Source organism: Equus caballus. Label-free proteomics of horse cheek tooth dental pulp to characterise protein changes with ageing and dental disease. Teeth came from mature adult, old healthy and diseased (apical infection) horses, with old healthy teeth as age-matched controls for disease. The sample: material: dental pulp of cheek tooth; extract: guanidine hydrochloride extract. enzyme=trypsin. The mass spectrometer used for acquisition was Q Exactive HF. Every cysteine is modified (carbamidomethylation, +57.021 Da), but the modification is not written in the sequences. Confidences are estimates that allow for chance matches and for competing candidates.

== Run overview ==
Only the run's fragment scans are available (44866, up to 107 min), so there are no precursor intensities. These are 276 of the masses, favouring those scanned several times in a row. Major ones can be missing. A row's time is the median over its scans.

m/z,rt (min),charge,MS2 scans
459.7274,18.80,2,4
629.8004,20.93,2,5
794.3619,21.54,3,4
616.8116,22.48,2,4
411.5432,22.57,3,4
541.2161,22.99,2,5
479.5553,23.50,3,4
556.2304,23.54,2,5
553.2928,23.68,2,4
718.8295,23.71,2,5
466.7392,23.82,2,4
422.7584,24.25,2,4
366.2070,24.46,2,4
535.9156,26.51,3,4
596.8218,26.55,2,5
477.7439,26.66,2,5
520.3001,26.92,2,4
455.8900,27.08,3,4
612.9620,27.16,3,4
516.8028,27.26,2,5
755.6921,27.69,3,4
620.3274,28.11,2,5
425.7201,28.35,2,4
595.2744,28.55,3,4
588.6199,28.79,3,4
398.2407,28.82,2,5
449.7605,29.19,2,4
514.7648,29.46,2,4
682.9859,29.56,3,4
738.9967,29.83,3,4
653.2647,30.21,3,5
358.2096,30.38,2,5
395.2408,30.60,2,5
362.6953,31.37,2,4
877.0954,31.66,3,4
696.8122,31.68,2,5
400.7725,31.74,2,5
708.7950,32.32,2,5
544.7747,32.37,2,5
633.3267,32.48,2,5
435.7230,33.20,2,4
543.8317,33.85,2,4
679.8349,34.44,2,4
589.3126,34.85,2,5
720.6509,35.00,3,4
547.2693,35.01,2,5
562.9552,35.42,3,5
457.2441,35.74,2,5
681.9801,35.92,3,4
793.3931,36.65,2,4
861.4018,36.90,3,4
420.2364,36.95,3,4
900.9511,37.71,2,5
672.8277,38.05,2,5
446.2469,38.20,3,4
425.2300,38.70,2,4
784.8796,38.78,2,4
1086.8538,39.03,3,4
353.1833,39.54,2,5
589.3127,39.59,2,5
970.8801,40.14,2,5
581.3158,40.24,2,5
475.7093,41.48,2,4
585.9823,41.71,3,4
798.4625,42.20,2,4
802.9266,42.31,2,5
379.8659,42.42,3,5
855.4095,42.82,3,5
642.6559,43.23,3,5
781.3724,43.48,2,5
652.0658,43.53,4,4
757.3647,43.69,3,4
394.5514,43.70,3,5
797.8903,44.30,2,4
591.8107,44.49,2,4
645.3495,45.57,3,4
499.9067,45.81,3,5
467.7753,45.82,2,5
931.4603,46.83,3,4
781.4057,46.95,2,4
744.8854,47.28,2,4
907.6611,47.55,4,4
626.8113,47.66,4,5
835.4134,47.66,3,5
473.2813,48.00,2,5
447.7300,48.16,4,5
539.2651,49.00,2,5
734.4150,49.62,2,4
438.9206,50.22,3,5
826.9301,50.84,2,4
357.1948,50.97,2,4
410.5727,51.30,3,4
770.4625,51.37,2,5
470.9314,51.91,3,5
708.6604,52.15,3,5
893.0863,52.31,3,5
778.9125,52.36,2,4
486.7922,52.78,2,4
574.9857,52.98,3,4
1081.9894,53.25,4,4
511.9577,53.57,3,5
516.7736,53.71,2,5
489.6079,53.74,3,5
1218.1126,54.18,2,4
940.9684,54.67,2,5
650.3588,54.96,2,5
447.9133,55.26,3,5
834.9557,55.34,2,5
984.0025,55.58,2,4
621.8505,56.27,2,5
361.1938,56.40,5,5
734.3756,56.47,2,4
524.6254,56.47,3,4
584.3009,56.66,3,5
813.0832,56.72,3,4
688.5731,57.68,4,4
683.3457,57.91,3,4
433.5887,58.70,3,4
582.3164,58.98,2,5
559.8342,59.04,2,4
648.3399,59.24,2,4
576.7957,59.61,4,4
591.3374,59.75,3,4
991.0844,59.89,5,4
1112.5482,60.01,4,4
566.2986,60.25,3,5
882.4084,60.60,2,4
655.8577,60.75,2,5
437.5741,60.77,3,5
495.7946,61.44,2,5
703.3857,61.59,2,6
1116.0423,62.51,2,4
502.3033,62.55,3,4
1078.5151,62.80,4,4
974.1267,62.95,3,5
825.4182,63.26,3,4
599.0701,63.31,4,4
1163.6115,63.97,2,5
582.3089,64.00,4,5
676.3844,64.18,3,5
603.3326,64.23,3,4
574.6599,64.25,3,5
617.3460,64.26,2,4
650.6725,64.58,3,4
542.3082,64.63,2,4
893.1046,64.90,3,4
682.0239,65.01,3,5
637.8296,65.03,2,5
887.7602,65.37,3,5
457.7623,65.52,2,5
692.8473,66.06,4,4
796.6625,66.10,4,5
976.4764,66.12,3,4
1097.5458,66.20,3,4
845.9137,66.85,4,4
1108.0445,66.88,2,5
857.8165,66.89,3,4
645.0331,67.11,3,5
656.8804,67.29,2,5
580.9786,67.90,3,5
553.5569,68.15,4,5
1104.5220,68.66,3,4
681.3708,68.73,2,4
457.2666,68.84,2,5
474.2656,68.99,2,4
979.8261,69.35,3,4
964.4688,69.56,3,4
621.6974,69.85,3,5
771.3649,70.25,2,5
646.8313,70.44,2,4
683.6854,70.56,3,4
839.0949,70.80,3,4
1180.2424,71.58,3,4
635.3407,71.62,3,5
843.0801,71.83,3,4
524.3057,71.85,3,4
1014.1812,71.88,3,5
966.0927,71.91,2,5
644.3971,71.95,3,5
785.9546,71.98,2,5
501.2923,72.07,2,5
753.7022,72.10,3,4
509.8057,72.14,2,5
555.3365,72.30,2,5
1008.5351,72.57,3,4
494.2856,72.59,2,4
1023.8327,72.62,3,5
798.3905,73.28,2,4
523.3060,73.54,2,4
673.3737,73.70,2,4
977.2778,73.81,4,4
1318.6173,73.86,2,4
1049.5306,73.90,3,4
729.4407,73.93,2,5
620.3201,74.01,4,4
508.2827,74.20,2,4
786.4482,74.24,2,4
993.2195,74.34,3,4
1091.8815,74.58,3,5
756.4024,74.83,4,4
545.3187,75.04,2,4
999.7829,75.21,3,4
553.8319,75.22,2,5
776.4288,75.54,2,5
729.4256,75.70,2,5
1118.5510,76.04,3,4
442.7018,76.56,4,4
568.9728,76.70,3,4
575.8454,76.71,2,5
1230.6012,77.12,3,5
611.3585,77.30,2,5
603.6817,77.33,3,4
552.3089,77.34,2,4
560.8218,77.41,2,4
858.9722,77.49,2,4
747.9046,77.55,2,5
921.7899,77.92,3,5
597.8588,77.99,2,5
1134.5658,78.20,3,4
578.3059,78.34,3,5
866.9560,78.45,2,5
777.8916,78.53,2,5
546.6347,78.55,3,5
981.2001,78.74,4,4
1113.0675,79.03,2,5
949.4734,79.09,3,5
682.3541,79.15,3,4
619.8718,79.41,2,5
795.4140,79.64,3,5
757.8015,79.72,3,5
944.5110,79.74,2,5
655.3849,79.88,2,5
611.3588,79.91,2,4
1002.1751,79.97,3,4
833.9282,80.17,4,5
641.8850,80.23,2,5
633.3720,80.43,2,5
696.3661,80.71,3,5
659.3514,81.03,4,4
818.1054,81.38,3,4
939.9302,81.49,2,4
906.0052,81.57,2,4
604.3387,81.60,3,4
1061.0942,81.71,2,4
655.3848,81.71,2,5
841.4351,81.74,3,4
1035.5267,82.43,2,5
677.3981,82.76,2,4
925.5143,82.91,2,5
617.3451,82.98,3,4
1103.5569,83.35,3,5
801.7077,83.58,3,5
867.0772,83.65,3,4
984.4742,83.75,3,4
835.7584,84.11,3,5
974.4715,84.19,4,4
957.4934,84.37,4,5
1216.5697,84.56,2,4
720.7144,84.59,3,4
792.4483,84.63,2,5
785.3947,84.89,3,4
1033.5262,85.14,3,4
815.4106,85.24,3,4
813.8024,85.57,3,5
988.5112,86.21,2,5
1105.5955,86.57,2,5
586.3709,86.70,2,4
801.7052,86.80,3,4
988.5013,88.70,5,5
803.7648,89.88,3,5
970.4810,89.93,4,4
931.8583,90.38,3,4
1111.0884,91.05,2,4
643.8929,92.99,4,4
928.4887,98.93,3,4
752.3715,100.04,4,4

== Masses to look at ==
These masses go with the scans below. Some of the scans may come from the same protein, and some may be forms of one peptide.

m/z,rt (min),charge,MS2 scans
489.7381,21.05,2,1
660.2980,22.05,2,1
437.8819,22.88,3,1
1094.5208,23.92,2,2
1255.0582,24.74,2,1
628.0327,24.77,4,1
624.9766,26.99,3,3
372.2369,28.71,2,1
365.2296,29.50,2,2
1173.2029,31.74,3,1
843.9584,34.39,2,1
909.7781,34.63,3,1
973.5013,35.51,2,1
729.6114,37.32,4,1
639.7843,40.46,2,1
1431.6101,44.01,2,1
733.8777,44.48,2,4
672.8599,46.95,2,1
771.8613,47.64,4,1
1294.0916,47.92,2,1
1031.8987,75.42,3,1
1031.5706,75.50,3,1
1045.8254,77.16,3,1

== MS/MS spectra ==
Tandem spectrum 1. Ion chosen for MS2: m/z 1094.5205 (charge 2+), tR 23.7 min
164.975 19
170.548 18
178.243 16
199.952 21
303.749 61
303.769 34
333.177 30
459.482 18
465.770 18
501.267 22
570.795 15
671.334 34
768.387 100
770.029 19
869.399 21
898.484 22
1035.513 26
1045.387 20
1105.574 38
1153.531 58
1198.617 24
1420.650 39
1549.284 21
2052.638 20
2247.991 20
Annotation: 333.177 y3 | 501.267 y5 | 671.334 y7 | 768.387 y8 | 1035.513 y11 | 1153.531 b13 | 1420.650 b16
Candidate: GETGPAGRP[Oxidation]GEAGPP[Oxidation]GPP[Oxidation]GPAGEK 0.35; anything else 0.65
From: Collagen type I alpha 1 chain (COL1A1, A0A9L0RB71), if the peptide is right

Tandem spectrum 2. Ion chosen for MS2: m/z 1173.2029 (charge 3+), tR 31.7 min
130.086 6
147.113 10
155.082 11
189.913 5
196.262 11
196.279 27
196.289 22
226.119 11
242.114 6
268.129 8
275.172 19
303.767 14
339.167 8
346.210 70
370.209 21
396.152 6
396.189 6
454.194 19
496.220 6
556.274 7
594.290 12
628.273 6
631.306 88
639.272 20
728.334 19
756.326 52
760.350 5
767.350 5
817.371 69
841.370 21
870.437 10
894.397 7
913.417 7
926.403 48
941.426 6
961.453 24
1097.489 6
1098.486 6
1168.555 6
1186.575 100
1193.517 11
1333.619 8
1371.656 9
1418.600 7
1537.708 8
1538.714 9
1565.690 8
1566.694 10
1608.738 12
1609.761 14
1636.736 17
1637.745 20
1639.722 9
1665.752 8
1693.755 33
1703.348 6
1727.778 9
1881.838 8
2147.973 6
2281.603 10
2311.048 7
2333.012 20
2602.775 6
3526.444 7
Annotation: 130.086 y1-NH3 | 147.113 y1 | 155.082 GP internal | 226.119 GPA internal | 242.114 b3 | 268.129 P[Oxidation]GP internal | 275.172 y3 | 339.167 P[Oxidation]GPA internal | 346.210 y4 | 370.209 P[Oxidation]GAK internal | 396.152 b5-H2O | 396.189 P[Oxidation]GPAG internal | 454.194 PP[Oxidation]GAD internal | 556.274 P[Oxidation]GAKGE internal | 628.273 P[Oxidation]GDRGE internal | 631.306 y7 | 728.334 a8 | 756.326 b8 | 760.350 y8 | 817.371 y9 | 926.403 b10 | 941.426 y21++ | 1168.555 y13-H2O | 1186.575 y13 | 1193.517 b13 | 1371.656 y15 | 1537.708 a17 | 1538.714 a17 isotope | 1565.690 b17 | 1566.694 b17 isotope | 1608.738 a18 | 1636.736 b18 | 1637.745 b18 isotope | 1693.755 b19 | 1727.778 y19 | 1881.838 y21
Candidate: GAP[Oxidation]GDRGEP[Oxidation]GPP[Oxidation]GPAGFAGPP[Oxidation]GADGQP[Oxidation]GAKGEP[Oxidation]GDAGAK 0.35; anything else 0.65
From: Collagen type I alpha 1 chain (COL1A1, A0A9L0RB71), if the peptide is right

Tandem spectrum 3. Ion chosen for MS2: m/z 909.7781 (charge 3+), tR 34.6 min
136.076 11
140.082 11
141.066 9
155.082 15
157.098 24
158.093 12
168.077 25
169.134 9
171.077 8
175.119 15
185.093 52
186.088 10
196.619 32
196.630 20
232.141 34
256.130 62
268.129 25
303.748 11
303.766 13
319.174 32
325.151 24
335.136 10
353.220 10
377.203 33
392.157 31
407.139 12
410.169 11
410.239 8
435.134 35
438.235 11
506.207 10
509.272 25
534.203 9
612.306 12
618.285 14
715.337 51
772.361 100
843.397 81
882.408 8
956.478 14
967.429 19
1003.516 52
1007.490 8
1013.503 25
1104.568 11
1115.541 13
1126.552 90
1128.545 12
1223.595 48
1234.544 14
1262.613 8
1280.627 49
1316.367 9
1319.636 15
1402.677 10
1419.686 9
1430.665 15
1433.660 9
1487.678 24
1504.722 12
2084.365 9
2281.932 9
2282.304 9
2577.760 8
Annotation: 155.082 GP internal | 157.098 VG internal | 158.093 a2 | 168.077 b2-H2O | 171.077 P[Oxidation]G internal | 175.119 y1 | 185.093 PS internal | 186.088 b2 | 232.141 y2 | 268.129 GPP[Oxidation] internal | 319.174 y3 | 325.151 GPP[Oxidation]G internal | 410.169 b5-NH3 | 509.272 PP[Oxidation]GLAG internal | 612.306 y13++ | 618.285 y6 | 715.337 y7 | 772.361 y8 | 843.397 y9 | 956.478 y10 | 967.429 b11-NH3 | 1013.503 y11 | 1115.541 y24++ | 1126.552 y12 | 1223.595 y13 | 1234.544 b14-NH3 | 1262.613 y14-H2O | 1280.627 y14 | 1430.665 b16-NH3 | 1487.678 b17-NH3 | 1504.722 b17
Candidate: QGPSGASGERGPP[Oxidation]GPVGPP[Oxidation]GLAGPP[Oxidation]GESGR 0.35; anything else 0.65
From: Collagen type I alpha 1 chain (COL1A1, A0A9L0RB71), if the peptide is right

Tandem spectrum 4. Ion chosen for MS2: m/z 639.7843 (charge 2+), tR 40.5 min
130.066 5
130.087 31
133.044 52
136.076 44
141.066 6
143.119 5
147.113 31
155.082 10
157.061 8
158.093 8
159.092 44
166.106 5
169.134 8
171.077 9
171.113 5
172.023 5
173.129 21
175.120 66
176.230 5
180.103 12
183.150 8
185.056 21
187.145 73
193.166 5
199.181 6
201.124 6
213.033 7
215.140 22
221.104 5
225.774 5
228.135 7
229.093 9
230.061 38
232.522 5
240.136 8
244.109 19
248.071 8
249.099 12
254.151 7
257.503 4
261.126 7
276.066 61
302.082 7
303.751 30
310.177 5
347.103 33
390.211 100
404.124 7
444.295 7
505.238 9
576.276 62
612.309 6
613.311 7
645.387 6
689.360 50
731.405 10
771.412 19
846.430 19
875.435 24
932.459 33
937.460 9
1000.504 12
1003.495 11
Annotation: 133.044 a1 | 158.093 y1-NH3 | 159.092 W immonium | 175.120 y1 | 244.109 GW internal | 248.071 a2 | 276.066 b2 | 347.103 b3 | 390.211 y4 | 404.124 b4 | 505.238 y5 | 576.276 y6 | 689.360 y7 | 875.435 y8 | 932.459 y9 | 1003.495 y10
Candidate: CDAGWLADGSAR 0.99
From: Hyaluronan and proteoglycan link protein 3 (HAPLN3, A0A5F5PRS6)

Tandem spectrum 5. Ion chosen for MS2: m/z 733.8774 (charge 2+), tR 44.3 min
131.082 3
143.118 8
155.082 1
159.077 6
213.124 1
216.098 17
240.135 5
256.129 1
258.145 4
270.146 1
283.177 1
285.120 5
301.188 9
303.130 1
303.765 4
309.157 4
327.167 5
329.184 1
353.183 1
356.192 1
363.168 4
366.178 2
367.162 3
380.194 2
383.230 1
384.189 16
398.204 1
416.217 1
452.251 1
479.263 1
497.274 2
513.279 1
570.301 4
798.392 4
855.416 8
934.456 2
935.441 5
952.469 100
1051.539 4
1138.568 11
Annotation: 131.082 a2 | 155.082 PG internal | 159.077 b2 | 216.098 b3 | 240.135 GIS-H2O internal | 258.145 GIS internal | 301.188 a4 | 329.184 b4 | 398.204 b5-H2O | 416.217 b5 | 497.274 b6-H2O | 513.279 y5 | 570.301 y6 | 798.392 y8 | 855.416 y9 | 934.456 y10-H2O | 935.441 y10-NH3 | 952.469 y10 | 1051.539 b12 | 1138.568 b13
Candidate: SAGISVPGPMGPSGPR 0.99
From: Collagen type I alpha 1 chain (COL1A1, A0A9L0RB71)

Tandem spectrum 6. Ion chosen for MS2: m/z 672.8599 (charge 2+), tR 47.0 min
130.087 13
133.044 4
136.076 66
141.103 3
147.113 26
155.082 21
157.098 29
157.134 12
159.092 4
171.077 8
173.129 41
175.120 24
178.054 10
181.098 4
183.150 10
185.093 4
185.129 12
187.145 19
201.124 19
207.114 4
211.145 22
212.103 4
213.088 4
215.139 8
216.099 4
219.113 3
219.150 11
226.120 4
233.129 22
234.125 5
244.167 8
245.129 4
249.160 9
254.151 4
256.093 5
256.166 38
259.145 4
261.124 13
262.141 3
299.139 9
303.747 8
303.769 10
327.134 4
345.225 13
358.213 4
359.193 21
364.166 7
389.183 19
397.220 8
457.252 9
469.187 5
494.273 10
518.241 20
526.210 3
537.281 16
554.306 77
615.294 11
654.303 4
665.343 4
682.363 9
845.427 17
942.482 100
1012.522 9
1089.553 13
Annotation: 136.076 Y immonium | 157.098 b2 | 175.120 y1 | 226.120 QP internal | 233.129 PY-CO internal | 245.129 FP internal | 256.166 b3 | 261.124 PY internal | 389.183 PYQ internal | 457.252 y4 | 537.281 y5-NH3 | 554.306 y5 | 665.343 y6-NH3 | 682.363 y6 | 845.427 y7 | 942.482 y8 | 1089.553 y9
Candidate: GVVFPYQPPQGR 0.99
From: Hyaluronan and proteoglycan link protein 3 (HAPLN3, A0A5F5PRS6)

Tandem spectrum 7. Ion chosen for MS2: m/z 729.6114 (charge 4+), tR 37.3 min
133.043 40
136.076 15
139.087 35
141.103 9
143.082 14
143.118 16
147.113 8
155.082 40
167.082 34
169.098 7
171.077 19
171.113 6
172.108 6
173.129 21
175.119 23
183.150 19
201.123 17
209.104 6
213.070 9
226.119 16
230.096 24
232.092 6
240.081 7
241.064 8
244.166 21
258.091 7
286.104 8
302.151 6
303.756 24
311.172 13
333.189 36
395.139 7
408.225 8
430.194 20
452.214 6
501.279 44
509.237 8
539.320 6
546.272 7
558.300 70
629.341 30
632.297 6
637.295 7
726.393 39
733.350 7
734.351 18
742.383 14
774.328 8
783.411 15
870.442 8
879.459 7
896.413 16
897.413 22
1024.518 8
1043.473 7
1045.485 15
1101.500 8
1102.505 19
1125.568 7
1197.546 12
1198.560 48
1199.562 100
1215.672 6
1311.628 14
Annotation: 143.118 a2 | 171.113 b2 | 175.119 y1 | 226.119 GPA internal | 244.166 a3 | 286.104 P[Oxidation]GD internal | 311.172 b4-H2O | 408.225 b5-H2O | 430.194 DKGE internal | 501.279 y5 | 539.320 b6 | 558.300 y6 | 629.341 y7 | 726.393 y8 | 783.411 y9 | 870.442 y10 | 879.459 b10 | 1024.518 y12 | 1125.568 y13 | 1199.562 b28-NH3++ | 1311.628 y15
Candidate: GLTGPIGP[Oxidation]P[Oxidation]GP[Oxidation]AGAP[Oxidation]GDKGETGPSGPAGPTGAR 0.35; anything else 0.65
From: Collagen type I alpha 1 chain (COL1A1, A0A9L0RB71), if the peptide is right

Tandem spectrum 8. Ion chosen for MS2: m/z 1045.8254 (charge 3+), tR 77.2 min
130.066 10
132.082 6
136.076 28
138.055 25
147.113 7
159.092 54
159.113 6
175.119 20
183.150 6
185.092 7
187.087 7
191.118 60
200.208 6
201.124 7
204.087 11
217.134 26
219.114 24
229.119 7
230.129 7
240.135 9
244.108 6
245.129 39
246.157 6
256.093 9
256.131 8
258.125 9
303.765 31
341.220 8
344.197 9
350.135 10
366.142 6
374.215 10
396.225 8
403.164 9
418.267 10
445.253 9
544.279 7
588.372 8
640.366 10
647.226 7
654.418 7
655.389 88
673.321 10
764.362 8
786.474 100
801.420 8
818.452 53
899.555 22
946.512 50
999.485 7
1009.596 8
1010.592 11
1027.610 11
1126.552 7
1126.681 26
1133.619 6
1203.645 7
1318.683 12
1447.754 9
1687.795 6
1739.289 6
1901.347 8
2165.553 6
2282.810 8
Annotation: 136.076 Y immonium | 159.092 W immonium | 175.119 y1 | 230.129 a2 | 246.157 y2 | 258.125 b2 | 374.215 y3 | 445.253 y4 | 655.389 y6 | 801.420 y7-NH3 | 818.452 y7 | 946.512 y8 | 1203.645 y11 | 1318.683 y12
Candidate: AWEEGLDWCNAGWLQDASVQYPIAQAR isolated at M+1 0.85; anything else 0.15
From: Hyaluronan and proteoglycan link protein 3 (HAPLN3, A0A5F5PRS6)

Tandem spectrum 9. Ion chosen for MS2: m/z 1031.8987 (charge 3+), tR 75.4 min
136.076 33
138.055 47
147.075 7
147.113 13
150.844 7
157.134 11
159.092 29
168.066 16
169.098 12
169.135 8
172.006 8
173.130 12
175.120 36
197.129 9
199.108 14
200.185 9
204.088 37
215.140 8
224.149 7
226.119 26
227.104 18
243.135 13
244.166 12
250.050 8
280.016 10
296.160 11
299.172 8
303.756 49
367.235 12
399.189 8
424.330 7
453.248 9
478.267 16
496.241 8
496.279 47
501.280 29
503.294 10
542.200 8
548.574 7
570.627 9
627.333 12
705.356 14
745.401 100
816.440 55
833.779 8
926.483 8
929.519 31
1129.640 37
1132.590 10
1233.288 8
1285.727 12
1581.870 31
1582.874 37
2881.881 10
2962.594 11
Annotation: 175.120 y1 | 197.129 b2-H2O | 215.140 b2 | 296.160 PPT internal | 453.248 PQAGV internal | 496.279 PPTVT internal | 501.280 y4 | 627.333 b6-H2O | 745.401 y6 | 816.440 y7 | 926.483 b9-H2O | 929.519 y8 | 1129.640 y10 | 1285.727 y12 | 1581.870 y15 | 1582.874 y15 isotope
Candidate: TLESTLEVAAPPTVTPQAGVSLLAPFPTQR isolated at M+2 0.85; anything else 0.15
From: Host cell factor 1 (HCFC1, F6TVL2)

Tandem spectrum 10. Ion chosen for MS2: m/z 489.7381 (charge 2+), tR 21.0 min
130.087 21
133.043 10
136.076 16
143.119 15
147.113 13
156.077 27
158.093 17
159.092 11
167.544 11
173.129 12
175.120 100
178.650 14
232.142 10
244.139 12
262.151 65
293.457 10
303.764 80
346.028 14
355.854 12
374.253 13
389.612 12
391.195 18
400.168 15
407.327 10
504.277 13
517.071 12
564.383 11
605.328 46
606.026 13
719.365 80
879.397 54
Annotation: 133.043 C(cam) immonium | 158.093 y1-NH3 | 175.120 y1 | 244.139 y2-H2O | 262.151 y2 | 391.195 y3 | 504.277 y4 | 605.328 y5 | 719.365 y6 | 879.397 y7
Candidate: VCNTLESR 0.99
From: V-type proton ATPase subunit e 1-like protein (ATP6V1E1, L7MRY3)

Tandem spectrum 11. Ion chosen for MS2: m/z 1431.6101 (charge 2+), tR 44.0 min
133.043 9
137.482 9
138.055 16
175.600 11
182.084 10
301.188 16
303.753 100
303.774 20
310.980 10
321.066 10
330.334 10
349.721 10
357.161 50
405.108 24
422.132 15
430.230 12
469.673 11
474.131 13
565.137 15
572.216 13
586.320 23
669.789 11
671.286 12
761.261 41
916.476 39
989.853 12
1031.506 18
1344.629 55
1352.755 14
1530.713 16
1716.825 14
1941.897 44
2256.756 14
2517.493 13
Annotation: 133.043 C(cam) immonium | 301.188 y3 | 357.161 CPV internal | 405.108 b3 | 430.230 y4 | 565.137 b4 | 586.320 y6 | 761.261 b6 | 916.476 y9 | 1031.506 y10 | 1344.629 y13 | 1941.897 y19
Candidate: DECCPVCPEGQVSPTDDQTTGVEGPK 0.90
From: Collagen type I alpha 1 chain (COL1A1, A0A9L0RB71)

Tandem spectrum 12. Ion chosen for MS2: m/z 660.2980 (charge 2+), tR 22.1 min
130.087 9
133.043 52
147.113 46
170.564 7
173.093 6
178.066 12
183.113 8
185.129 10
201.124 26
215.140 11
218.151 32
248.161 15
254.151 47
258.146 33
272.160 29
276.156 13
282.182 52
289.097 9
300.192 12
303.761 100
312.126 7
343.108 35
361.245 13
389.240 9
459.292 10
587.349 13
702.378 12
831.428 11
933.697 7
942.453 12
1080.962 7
Annotation: 130.087 y1-NH3 | 133.043 C(cam) immonium | 147.113 y1 | 173.093 a2 | 201.124 y2-NH3 | 218.151 y2 | 343.108 b3-H2O | 459.292 y4 | 587.349 y6 | 702.378 y7 | 831.428 y8 | 942.453 y9-NH3
Candidate: EACQEDGAQIAK 0.99
From: Hyaluronan and proteoglycan link protein 3 (HAPLN3, A0A5F5PRS6)

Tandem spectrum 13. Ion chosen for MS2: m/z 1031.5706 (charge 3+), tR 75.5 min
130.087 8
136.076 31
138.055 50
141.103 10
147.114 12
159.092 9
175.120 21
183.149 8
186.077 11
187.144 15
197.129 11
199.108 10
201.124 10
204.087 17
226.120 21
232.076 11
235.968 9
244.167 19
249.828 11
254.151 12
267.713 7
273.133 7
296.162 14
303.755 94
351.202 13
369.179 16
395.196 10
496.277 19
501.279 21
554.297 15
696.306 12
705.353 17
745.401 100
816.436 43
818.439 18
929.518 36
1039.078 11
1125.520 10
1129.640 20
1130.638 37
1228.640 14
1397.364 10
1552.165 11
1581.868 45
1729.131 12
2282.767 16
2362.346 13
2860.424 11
Annotation: 175.120 y1 | 187.144 a2 | 197.129 b2-H2O | 296.162 PPT internal | 496.277 PPTVT internal | 501.279 y4 | 745.401 y6 | 816.436 y7 | 929.518 y8 | 1039.078 y20++ | 1129.640 y10 | 1130.638 y10 isotope | 1581.868 y15
Candidate: TLESTLEVAAPPTVTPQAGVSLLAPFPTQR isolated at M+1 0.90
From: Host cell factor 1 (HCFC1, F6TVL2)

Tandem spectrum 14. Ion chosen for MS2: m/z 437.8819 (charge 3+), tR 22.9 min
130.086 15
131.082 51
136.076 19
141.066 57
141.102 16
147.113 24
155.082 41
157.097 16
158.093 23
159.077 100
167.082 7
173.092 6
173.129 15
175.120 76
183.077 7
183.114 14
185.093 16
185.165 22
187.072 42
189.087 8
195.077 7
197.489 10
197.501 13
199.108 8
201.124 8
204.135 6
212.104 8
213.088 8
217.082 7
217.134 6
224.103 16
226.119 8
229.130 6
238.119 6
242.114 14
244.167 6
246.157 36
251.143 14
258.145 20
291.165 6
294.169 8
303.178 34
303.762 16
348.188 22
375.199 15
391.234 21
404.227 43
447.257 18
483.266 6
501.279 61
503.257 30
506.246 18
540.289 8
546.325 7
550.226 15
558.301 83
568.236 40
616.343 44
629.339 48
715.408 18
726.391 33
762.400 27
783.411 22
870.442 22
Annotation: 155.082 GP internal | 157.097 PS-CO internal | 158.093 y1-NH3 | 159.077 a2 | 167.082 PS-H2O internal | 175.120 y1 | 185.093 PS internal | 187.072 b2 | 199.108 PT internal | 224.103 GPS-H2O internal | 226.119 GPA internal | 229.130 y2-NH3 | 242.114 GPS internal | 246.157 y2 | 251.143 y5++ | 303.178 y3 | 404.227 y4 | 483.266 y5-H2O | 501.279 y5 | 540.289 y6-H2O | 558.301 y6 | 568.236 b7-H2O | 629.339 y7 | 726.391 y8 | 783.411 y9 | 870.442 y10
Candidate: GETGPSGPAGPTGAR 0.99
From: Collagen type I alpha 1 chain (COL1A1, A0A9L0RB71)

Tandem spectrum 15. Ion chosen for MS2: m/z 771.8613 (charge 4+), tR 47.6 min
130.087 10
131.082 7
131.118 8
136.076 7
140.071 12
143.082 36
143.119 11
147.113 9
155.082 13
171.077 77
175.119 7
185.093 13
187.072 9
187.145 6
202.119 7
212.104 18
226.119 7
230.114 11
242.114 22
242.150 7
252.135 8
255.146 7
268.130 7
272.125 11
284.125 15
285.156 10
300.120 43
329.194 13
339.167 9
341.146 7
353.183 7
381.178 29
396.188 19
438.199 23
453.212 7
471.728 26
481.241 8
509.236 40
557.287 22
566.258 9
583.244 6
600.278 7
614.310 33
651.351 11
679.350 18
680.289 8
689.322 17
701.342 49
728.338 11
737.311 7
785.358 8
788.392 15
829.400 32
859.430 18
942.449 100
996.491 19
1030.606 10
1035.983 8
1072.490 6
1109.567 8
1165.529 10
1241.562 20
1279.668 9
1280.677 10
Annotation: 143.119 a2 | 175.119 y1 | 242.114 P[Oxidation]GA internal | 252.135 GPP internal | 255.146 y2-NH3 | 268.130 P[Oxidation]GP internal | 284.125 PGE internal | 300.120 GEP[Oxidation] internal | 329.194 y3 | 339.167 PP[Oxidation]GA internal | 381.178 P[Oxidation]GPP[Oxidation] internal | 396.188 P[Oxidation]GPQ internal | 438.199 P[Oxidation]GPP[Oxidation]G internal | 453.212 P[Oxidation]GPQG internal | 471.728 y10++ | 509.236 P[Oxidation]GPP[Oxidation]GA internal | 557.287 y5 | 600.278 P[Oxidation]GPQGF internal | 614.310 y6 | 651.351 a8 | 679.350 b8 | 701.342 y7 | 829.400 y9 | 942.449 y10 | 1241.562 y13
Candidate: GLP[Oxidation]GPP[Oxidation]GAP[Oxidation]GPQGFQGPPGEP[Oxidation]GEP[Oxidation]GASGPMGPR 0.30; anything else 0.70
From: Collagen type I alpha 1 chain (COL1A1, A0A9L0RB71), if the peptide is right

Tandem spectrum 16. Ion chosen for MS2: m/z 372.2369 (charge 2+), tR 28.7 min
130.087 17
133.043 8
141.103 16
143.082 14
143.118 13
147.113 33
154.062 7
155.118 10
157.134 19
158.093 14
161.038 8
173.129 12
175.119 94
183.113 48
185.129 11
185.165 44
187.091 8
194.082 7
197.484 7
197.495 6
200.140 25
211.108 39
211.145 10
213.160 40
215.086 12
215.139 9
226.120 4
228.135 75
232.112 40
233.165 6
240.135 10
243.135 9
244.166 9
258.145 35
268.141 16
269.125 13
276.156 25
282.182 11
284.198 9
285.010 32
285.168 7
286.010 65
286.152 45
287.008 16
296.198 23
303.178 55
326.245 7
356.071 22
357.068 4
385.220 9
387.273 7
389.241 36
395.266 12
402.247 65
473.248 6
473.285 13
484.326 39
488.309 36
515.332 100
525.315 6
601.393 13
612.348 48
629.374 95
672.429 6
Annotation: 130.087 y1-NH3 | 143.082 b2 | 147.113 y1 | 258.145 y2-H2O | 276.156 y2 | 389.241 y3 | 488.309 y4 | 601.393 y5 | 672.429 y6
Candidate: AAIVLEK 0.80; AALVLEK 0.10
Leucine and isoleucine cannot be told apart here.
From: Ferritin light chain (FTL, P02791)

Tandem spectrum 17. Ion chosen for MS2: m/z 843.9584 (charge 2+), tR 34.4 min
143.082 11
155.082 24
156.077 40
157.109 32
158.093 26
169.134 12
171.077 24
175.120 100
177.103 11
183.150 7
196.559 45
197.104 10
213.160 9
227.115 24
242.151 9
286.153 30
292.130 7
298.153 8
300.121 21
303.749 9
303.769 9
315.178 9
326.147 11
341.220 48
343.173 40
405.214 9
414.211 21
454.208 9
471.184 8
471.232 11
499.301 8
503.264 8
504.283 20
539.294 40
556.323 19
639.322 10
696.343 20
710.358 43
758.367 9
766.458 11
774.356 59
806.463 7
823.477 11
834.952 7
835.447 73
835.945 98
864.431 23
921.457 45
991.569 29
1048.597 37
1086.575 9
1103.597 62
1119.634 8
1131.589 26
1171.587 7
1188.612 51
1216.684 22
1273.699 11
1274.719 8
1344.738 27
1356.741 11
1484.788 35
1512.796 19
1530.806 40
Annotation: 155.082 GP internal | 157.109 y1-H2O | 158.093 y1-NH3 | 175.120 y1 | 197.104 b2-NH3 | 286.153 y3-NH3 | 315.178 a3 | 326.147 b3-NH3 | 343.173 b3 | 414.211 b4 | 454.208 b5-NH3 | 471.232 b5 | 499.301 y5 | 539.294 y6-NH3 | 556.323 y6 | 639.322 b7 | 696.343 b8 | 766.458 y8 | 806.463 y9-NH3 | 823.477 y9 | 834.952 prec-H2O++ | 835.447 prec-NH3++ | 835.945 prec-NH3++ isotope | 864.431 b10 | 921.457 b11 | 991.569 y11 | 1048.597 y12 | 1103.597 a13 | 1119.634 y13 | 1131.589 b13 | 1171.587 b14-NH3 | 1188.612 b14 | 1216.684 y14 | 1273.699 y15 | 1344.738 y16 | 1512.796 b18 | 1530.806 y18
Candidate: RGEAGPAGPAGPIGPVGAR 0.99
From: Collagen type I alpha 1 chain (COL1A1, A0A9L0RB71)

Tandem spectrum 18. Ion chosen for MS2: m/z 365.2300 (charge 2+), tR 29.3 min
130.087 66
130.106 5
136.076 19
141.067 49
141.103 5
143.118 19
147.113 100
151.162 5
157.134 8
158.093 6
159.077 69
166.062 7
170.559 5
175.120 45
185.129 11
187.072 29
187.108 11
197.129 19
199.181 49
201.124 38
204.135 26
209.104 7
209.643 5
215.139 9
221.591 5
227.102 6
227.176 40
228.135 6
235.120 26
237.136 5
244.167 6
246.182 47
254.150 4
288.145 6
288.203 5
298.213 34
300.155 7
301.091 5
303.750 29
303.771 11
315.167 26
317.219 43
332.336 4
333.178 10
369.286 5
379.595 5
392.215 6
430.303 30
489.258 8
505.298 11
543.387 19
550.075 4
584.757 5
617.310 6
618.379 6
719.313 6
Annotation: 130.087 y1-NH3 | 147.113 y1 | 159.077 a2 | 187.072 b2 | 246.182 y2 | 298.213 IIA internal | 300.155 b3 | 317.219 y3 | 430.303 y4 | 543.387 y5
Candidate: GEIIAVK 0.98
From: inorganic diphosphatase (PPA1, L7MRR5)

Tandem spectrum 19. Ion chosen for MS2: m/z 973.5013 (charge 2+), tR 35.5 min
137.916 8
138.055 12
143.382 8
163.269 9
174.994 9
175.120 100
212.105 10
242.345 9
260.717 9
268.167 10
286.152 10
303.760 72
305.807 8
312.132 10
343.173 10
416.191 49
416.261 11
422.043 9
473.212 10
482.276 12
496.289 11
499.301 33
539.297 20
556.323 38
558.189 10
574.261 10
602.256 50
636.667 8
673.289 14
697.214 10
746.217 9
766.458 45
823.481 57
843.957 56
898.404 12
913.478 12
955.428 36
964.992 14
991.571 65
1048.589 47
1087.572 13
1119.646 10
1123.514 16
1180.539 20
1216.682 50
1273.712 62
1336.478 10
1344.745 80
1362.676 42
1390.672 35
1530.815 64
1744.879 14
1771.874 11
Compared with scan 17, this peptide measures about 259.09 Da heavier. Shared peaks include that scan's y8, y9, y11, y12, y14, y15, y16 and y18. Shifted by that mass: that scan's b3 to 602.256 (b6 here), b4 to 673.289 (b7 here), b7 to 898.404 (b10 here), b8 to 955.428 (b11 here), b10 to 1123.514 (b13 here).
Annotation: 175.120 y1 | 268.167 GPI internal | 286.152 y3-NH3 | 343.173 RGE internal | 416.191 b4 | 473.212 b5 | 482.276 y5-NH3 | 496.289 y11++ | 499.301 y5 | 539.297 y6-NH3 | 556.323 y6 | 574.261 a6 | 602.256 b6 | 673.289 b7 | 766.458 y8 | 823.481 y9 | 843.957 y19++ | 898.404 b10 | 955.428 b11 | 964.992 prec-NH3++ | 991.571 y11 | 1048.589 y12 | 1123.514 b13 | 1180.539 b14 | 1216.682 y14 | 1273.712 y15 | 1344.745 y16 | 1362.676 a16 | 1390.672 b16 | 1530.815 y18 | 1771.874 b21
Candidate: SGDRGEAGPAGPAGPIGPVGAR 0.99
From: Collagen type I alpha 1 chain (COL1A1, A0A9L0RB71)

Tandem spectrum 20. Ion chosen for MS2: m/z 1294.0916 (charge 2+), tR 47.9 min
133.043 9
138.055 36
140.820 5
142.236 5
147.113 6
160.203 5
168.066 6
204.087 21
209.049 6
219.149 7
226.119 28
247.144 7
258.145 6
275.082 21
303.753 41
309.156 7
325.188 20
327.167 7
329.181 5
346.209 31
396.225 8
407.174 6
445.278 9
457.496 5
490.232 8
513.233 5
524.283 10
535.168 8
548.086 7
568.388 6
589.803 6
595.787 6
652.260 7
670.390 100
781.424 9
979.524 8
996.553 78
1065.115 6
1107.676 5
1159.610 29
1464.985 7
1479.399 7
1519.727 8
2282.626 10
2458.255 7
Annotation: 133.043 C(cam) immonium | 147.113 y1 | 219.149 a2 | 226.119 QP internal | 247.144 b2 | 258.145 y2-NH3 | 275.082 CN internal | 309.156 PTQ-H2O internal | 325.188 PQV internal | 327.167 PTQ internal | 329.181 y3-NH3 | 346.209 y3 | 396.225 PQVA internal | 407.174 b3 | 445.278 y4 | 490.232 YPTQ internal | 524.283 PQVAQ internal | 535.168 CNME internal | 652.260 b5 | 670.390 y6 | 781.424 y7-NH3 | 979.524 y9-NH3 | 996.553 y9 | 1159.610 y10
Candidate: VFCNMETGETCVYPTQPQVAQK 0.90
From: Collagen type I alpha 1 chain (COL1A1, A0A9L0RB71)

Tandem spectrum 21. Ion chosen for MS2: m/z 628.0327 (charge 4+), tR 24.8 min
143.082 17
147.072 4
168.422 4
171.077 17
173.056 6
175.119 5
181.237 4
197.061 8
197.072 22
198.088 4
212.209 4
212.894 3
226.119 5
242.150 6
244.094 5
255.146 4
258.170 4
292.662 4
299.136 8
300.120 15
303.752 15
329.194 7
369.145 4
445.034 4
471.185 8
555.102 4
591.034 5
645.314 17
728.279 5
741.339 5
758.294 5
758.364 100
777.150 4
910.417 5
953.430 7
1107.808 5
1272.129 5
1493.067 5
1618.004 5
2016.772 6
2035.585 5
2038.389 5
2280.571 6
Annotation: 143.082 GP[Oxidation]-CO internal | 171.077 GP[Oxidation] internal | 173.056 b2 | 175.119 y1 | 226.119 AGP internal | 242.150 P[Oxidation]K internal | 244.094 b3 | 255.146 y2-NH3 | 299.136 P[Oxidation]GQ internal | 300.120 GEP[Oxidation] internal | 329.194 y3 | 471.185 P[Oxidation]GENG internal | 645.314 y6 | 741.339 y7-NH3 | 758.364 y7 | 953.430 b11
Candidate: GDAGPAGP[Oxidation]KGEP[Oxidation]GSP[Oxidation]GENGAP[Oxidation]GQMGPR 0.20; GDAGP[Oxidation]AGPKGEP[Oxidation]GSP[Oxidation]GENGAP[Oxidation]GQMGPR 0.20; anything else 0.60
The fragments leave the site open.
From: Collagen type I alpha 1 chain (COL1A1, A0A9L0RB71), if the peptide is right

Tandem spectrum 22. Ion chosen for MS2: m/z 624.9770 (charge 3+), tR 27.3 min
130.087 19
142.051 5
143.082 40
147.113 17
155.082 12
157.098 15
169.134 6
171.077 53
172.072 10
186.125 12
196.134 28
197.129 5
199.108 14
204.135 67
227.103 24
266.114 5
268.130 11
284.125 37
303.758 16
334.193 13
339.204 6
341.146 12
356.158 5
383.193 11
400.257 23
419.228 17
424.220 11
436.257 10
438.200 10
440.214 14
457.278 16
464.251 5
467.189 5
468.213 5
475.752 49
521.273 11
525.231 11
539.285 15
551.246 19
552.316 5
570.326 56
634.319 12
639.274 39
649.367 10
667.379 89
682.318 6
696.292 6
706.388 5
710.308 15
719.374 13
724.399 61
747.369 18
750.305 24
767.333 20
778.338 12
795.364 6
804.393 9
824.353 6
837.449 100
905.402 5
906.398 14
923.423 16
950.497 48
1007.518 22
Annotation: 130.087 y1-NH3 | 143.082 GP[Oxidation]-CO internal | 147.113 y1 | 155.082 GP internal | 157.098 b2 | 169.134 PV-CO internal | 171.077 GP[Oxidation] internal | 172.072 GN internal | 186.125 y2-H2O | 197.129 PV internal | 199.108 P[Oxidation]P[Oxidation]-CO internal | 204.135 y2 | 227.103 P[Oxidation]P[Oxidation] internal | 268.130 P[Oxidation]GP internal | 284.125 GP[Oxidation]P[Oxidation] internal | 334.193 y7++ | 341.146 GP[Oxidation]P[Oxidation]G internal | 356.158 PSGN internal | 383.193 b4 | 400.257 y4 | 419.228 y9++ | 424.220 P[Oxidation]GPVG internal | 438.200 P[Oxidation]GPP[Oxidation]G internal | 440.214 b5 | 457.278 y5 | 464.251 PP[Oxidation]GPV internal | 468.213 P[Oxidation]P[Oxidation]GPS internal | 475.752 y10++ | 521.273 PP[Oxidation]GPVG internal | 525.231 P[Oxidation]P[Oxidation]GPSG internal | 551.246 P[Oxidation]P[Oxidation]GPP[Oxidation]G internal | 570.326 y6 | 667.379 y7 | 724.399 y8 | 778.338 b9-NH3 | 795.364 b9 | 837.449 y9 | 906.398 b11-NH3 | 923.423 b11 | 950.497 y10 | 1007.518 y11
Candidate: VGP[Oxidation]P[Oxidation]GPSGNAGP[Oxidation]P[Oxidation]GPP[Oxidation]GPVGK 0.50; VGPP[Oxidation]GP[Oxidation]SGNAGP[Oxidation]P[Oxidation]GPP[Oxidation]GPVGK 0.20; anything else 0.30
The fragments leave the site open.
From: Collagen type I alpha 1 chain (COL1A1, A0A9L0RB71), if the peptide is right

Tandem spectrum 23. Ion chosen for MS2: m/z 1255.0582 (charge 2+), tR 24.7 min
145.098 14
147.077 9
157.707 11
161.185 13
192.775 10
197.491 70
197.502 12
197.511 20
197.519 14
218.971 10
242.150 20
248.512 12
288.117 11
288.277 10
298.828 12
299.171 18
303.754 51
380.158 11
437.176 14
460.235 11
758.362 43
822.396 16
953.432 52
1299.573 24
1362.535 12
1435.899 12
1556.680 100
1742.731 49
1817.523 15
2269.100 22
Annotation: 242.150 P[Oxidation]K internal | 299.171 GP[Oxidation]K internal | 380.158 b5-H2O | 460.235 y4 | 758.362 y7 | 953.432 b11 | 1299.573 y13 | 1556.680 y16 | 1742.731 y18
Candidate: GDAGPAGP[Oxidation]KGEP[Oxidation]GSP[Oxidation]GENGAP[Oxidation]GQMGPR 0.25; GDAGP[Oxidation]AGPKGEP[Oxidation]GSP[Oxidation]GENGAP[Oxidation]GQMGPR 0.10; anything else 0.65
The fragments leave the site open.
From: Collagen type I alpha 1 chain (COL1A1, A0A9L0RB71), if the peptide is right

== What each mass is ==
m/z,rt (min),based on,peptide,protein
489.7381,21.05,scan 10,VCNTLESR,ATP6V1E1
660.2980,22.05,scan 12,EACQEDGAQIAK,HAPLN3
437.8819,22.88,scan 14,GETGPSGPAGPTGAR,COL1A1
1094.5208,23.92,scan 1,GETGPAGRP[Oxidation]GEAGPP[Oxidation]GPP[Oxidation]GPAGEK (only a guess),"COL1A1, if the peptide is right"
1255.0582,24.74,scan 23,GDAGPAGP[Oxidation]KGEP[Oxidation]GSP[Oxidation]GENGAP[Oxidation]GQMGPR (only a guess),"COL1A1, if the peptide is right"
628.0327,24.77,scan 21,GDAGPAGP[Oxidation]KGEP[Oxidation]GSP[Oxidation]GENGAP[Oxidation]GQMGPR (only a guess),"COL1A1, if the peptide is right"
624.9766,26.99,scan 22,VGP[Oxidation]P[Oxidation]GPSGNAGP[Oxidation]P[Oxidation]GPP[Oxidation]GPVGK (only a guess),"COL1A1, if the peptide is right"
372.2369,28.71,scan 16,AAIVLEK (I or L uncertain),FTL
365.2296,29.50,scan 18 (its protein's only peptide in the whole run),GEIIAVK,PPA1 (rests on one peptide)
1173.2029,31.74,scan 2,GAP[Oxidation]GDRGEP[Oxidation]GPP[Oxidation]GPAGFAGPP[Oxidation]GADGQP[Oxidation]GAKGEP[Oxidation]GDAGAK (only a guess),"COL1A1, if the peptide is right"
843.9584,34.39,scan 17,RGEAGPAGPAGPIGPVGAR,COL1A1
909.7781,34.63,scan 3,QGPSGASGERGPP[Oxidation]GPVGPP[Oxidation]GLAGPP[Oxidation]GESGR (only a guess),"COL1A1, if the peptide is right"
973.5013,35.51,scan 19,SGDRGEAGPAGPAGPIGPVGAR,COL1A1
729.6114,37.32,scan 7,GLTGPIGP[Oxidation]P[Oxidation]GP[Oxidation]AGAP[Oxidation]GDKGETGPSGPAGPTGAR (only a guess),"COL1A1, if the peptide is right"
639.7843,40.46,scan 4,CDAGWLADGSAR,HAPLN3
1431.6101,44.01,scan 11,DECCPVCPEGQVSPTDDQTTGVEGPK,COL1A1
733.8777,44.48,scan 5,SAGISVPGPMGPSGPR,COL1A1
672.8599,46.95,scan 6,GVVFPYQPPQGR,HAPLN3
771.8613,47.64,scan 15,GLP[Oxidation]GPP[Oxidation]GAP[Oxidation]GPQGFQGPPGEP[Oxidation]GEP[Oxidation]GASGPMGPR (only a guess),"COL1A1, if the peptide is right"
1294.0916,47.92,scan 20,VFCNMETGETCVYPTQPQVAQK,COL1A1
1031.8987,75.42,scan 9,TLESTLEVAAPPTVTPQAGVSLLAPFPTQR isolated at M+2,HCFC1
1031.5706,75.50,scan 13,TLESTLEVAAPPTVTPQAGVSLLAPFPTQR isolated at M+1,HCFC1
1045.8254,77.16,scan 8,AWEEGLDWCNAGWLQDASVQYPIAQAR isolated at M+1,HAPLN3

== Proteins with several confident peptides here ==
- Scans 4, 6, 8 and 12: 4 peptides of Hyaluronan and proteoglycan link protein 3 (HAPLN3, A0A5F5PRS6). These scans cover residues 215-226, 254-280, 334-345 and 361-372 of its 410 residues.
- Scans 5, 11, 14, 17, 19 and 20: 6 peptides of Collagen type I alpha 1 chain (COL1A1, A0A9L0RB71). These scans cover residues 81-106, 163-178, 773-787, 1054-1075 and 1280-1301 of its 1455 residues. Scans 1, 2, 3, 7, 15, 21, 22 and 23 may belong here too.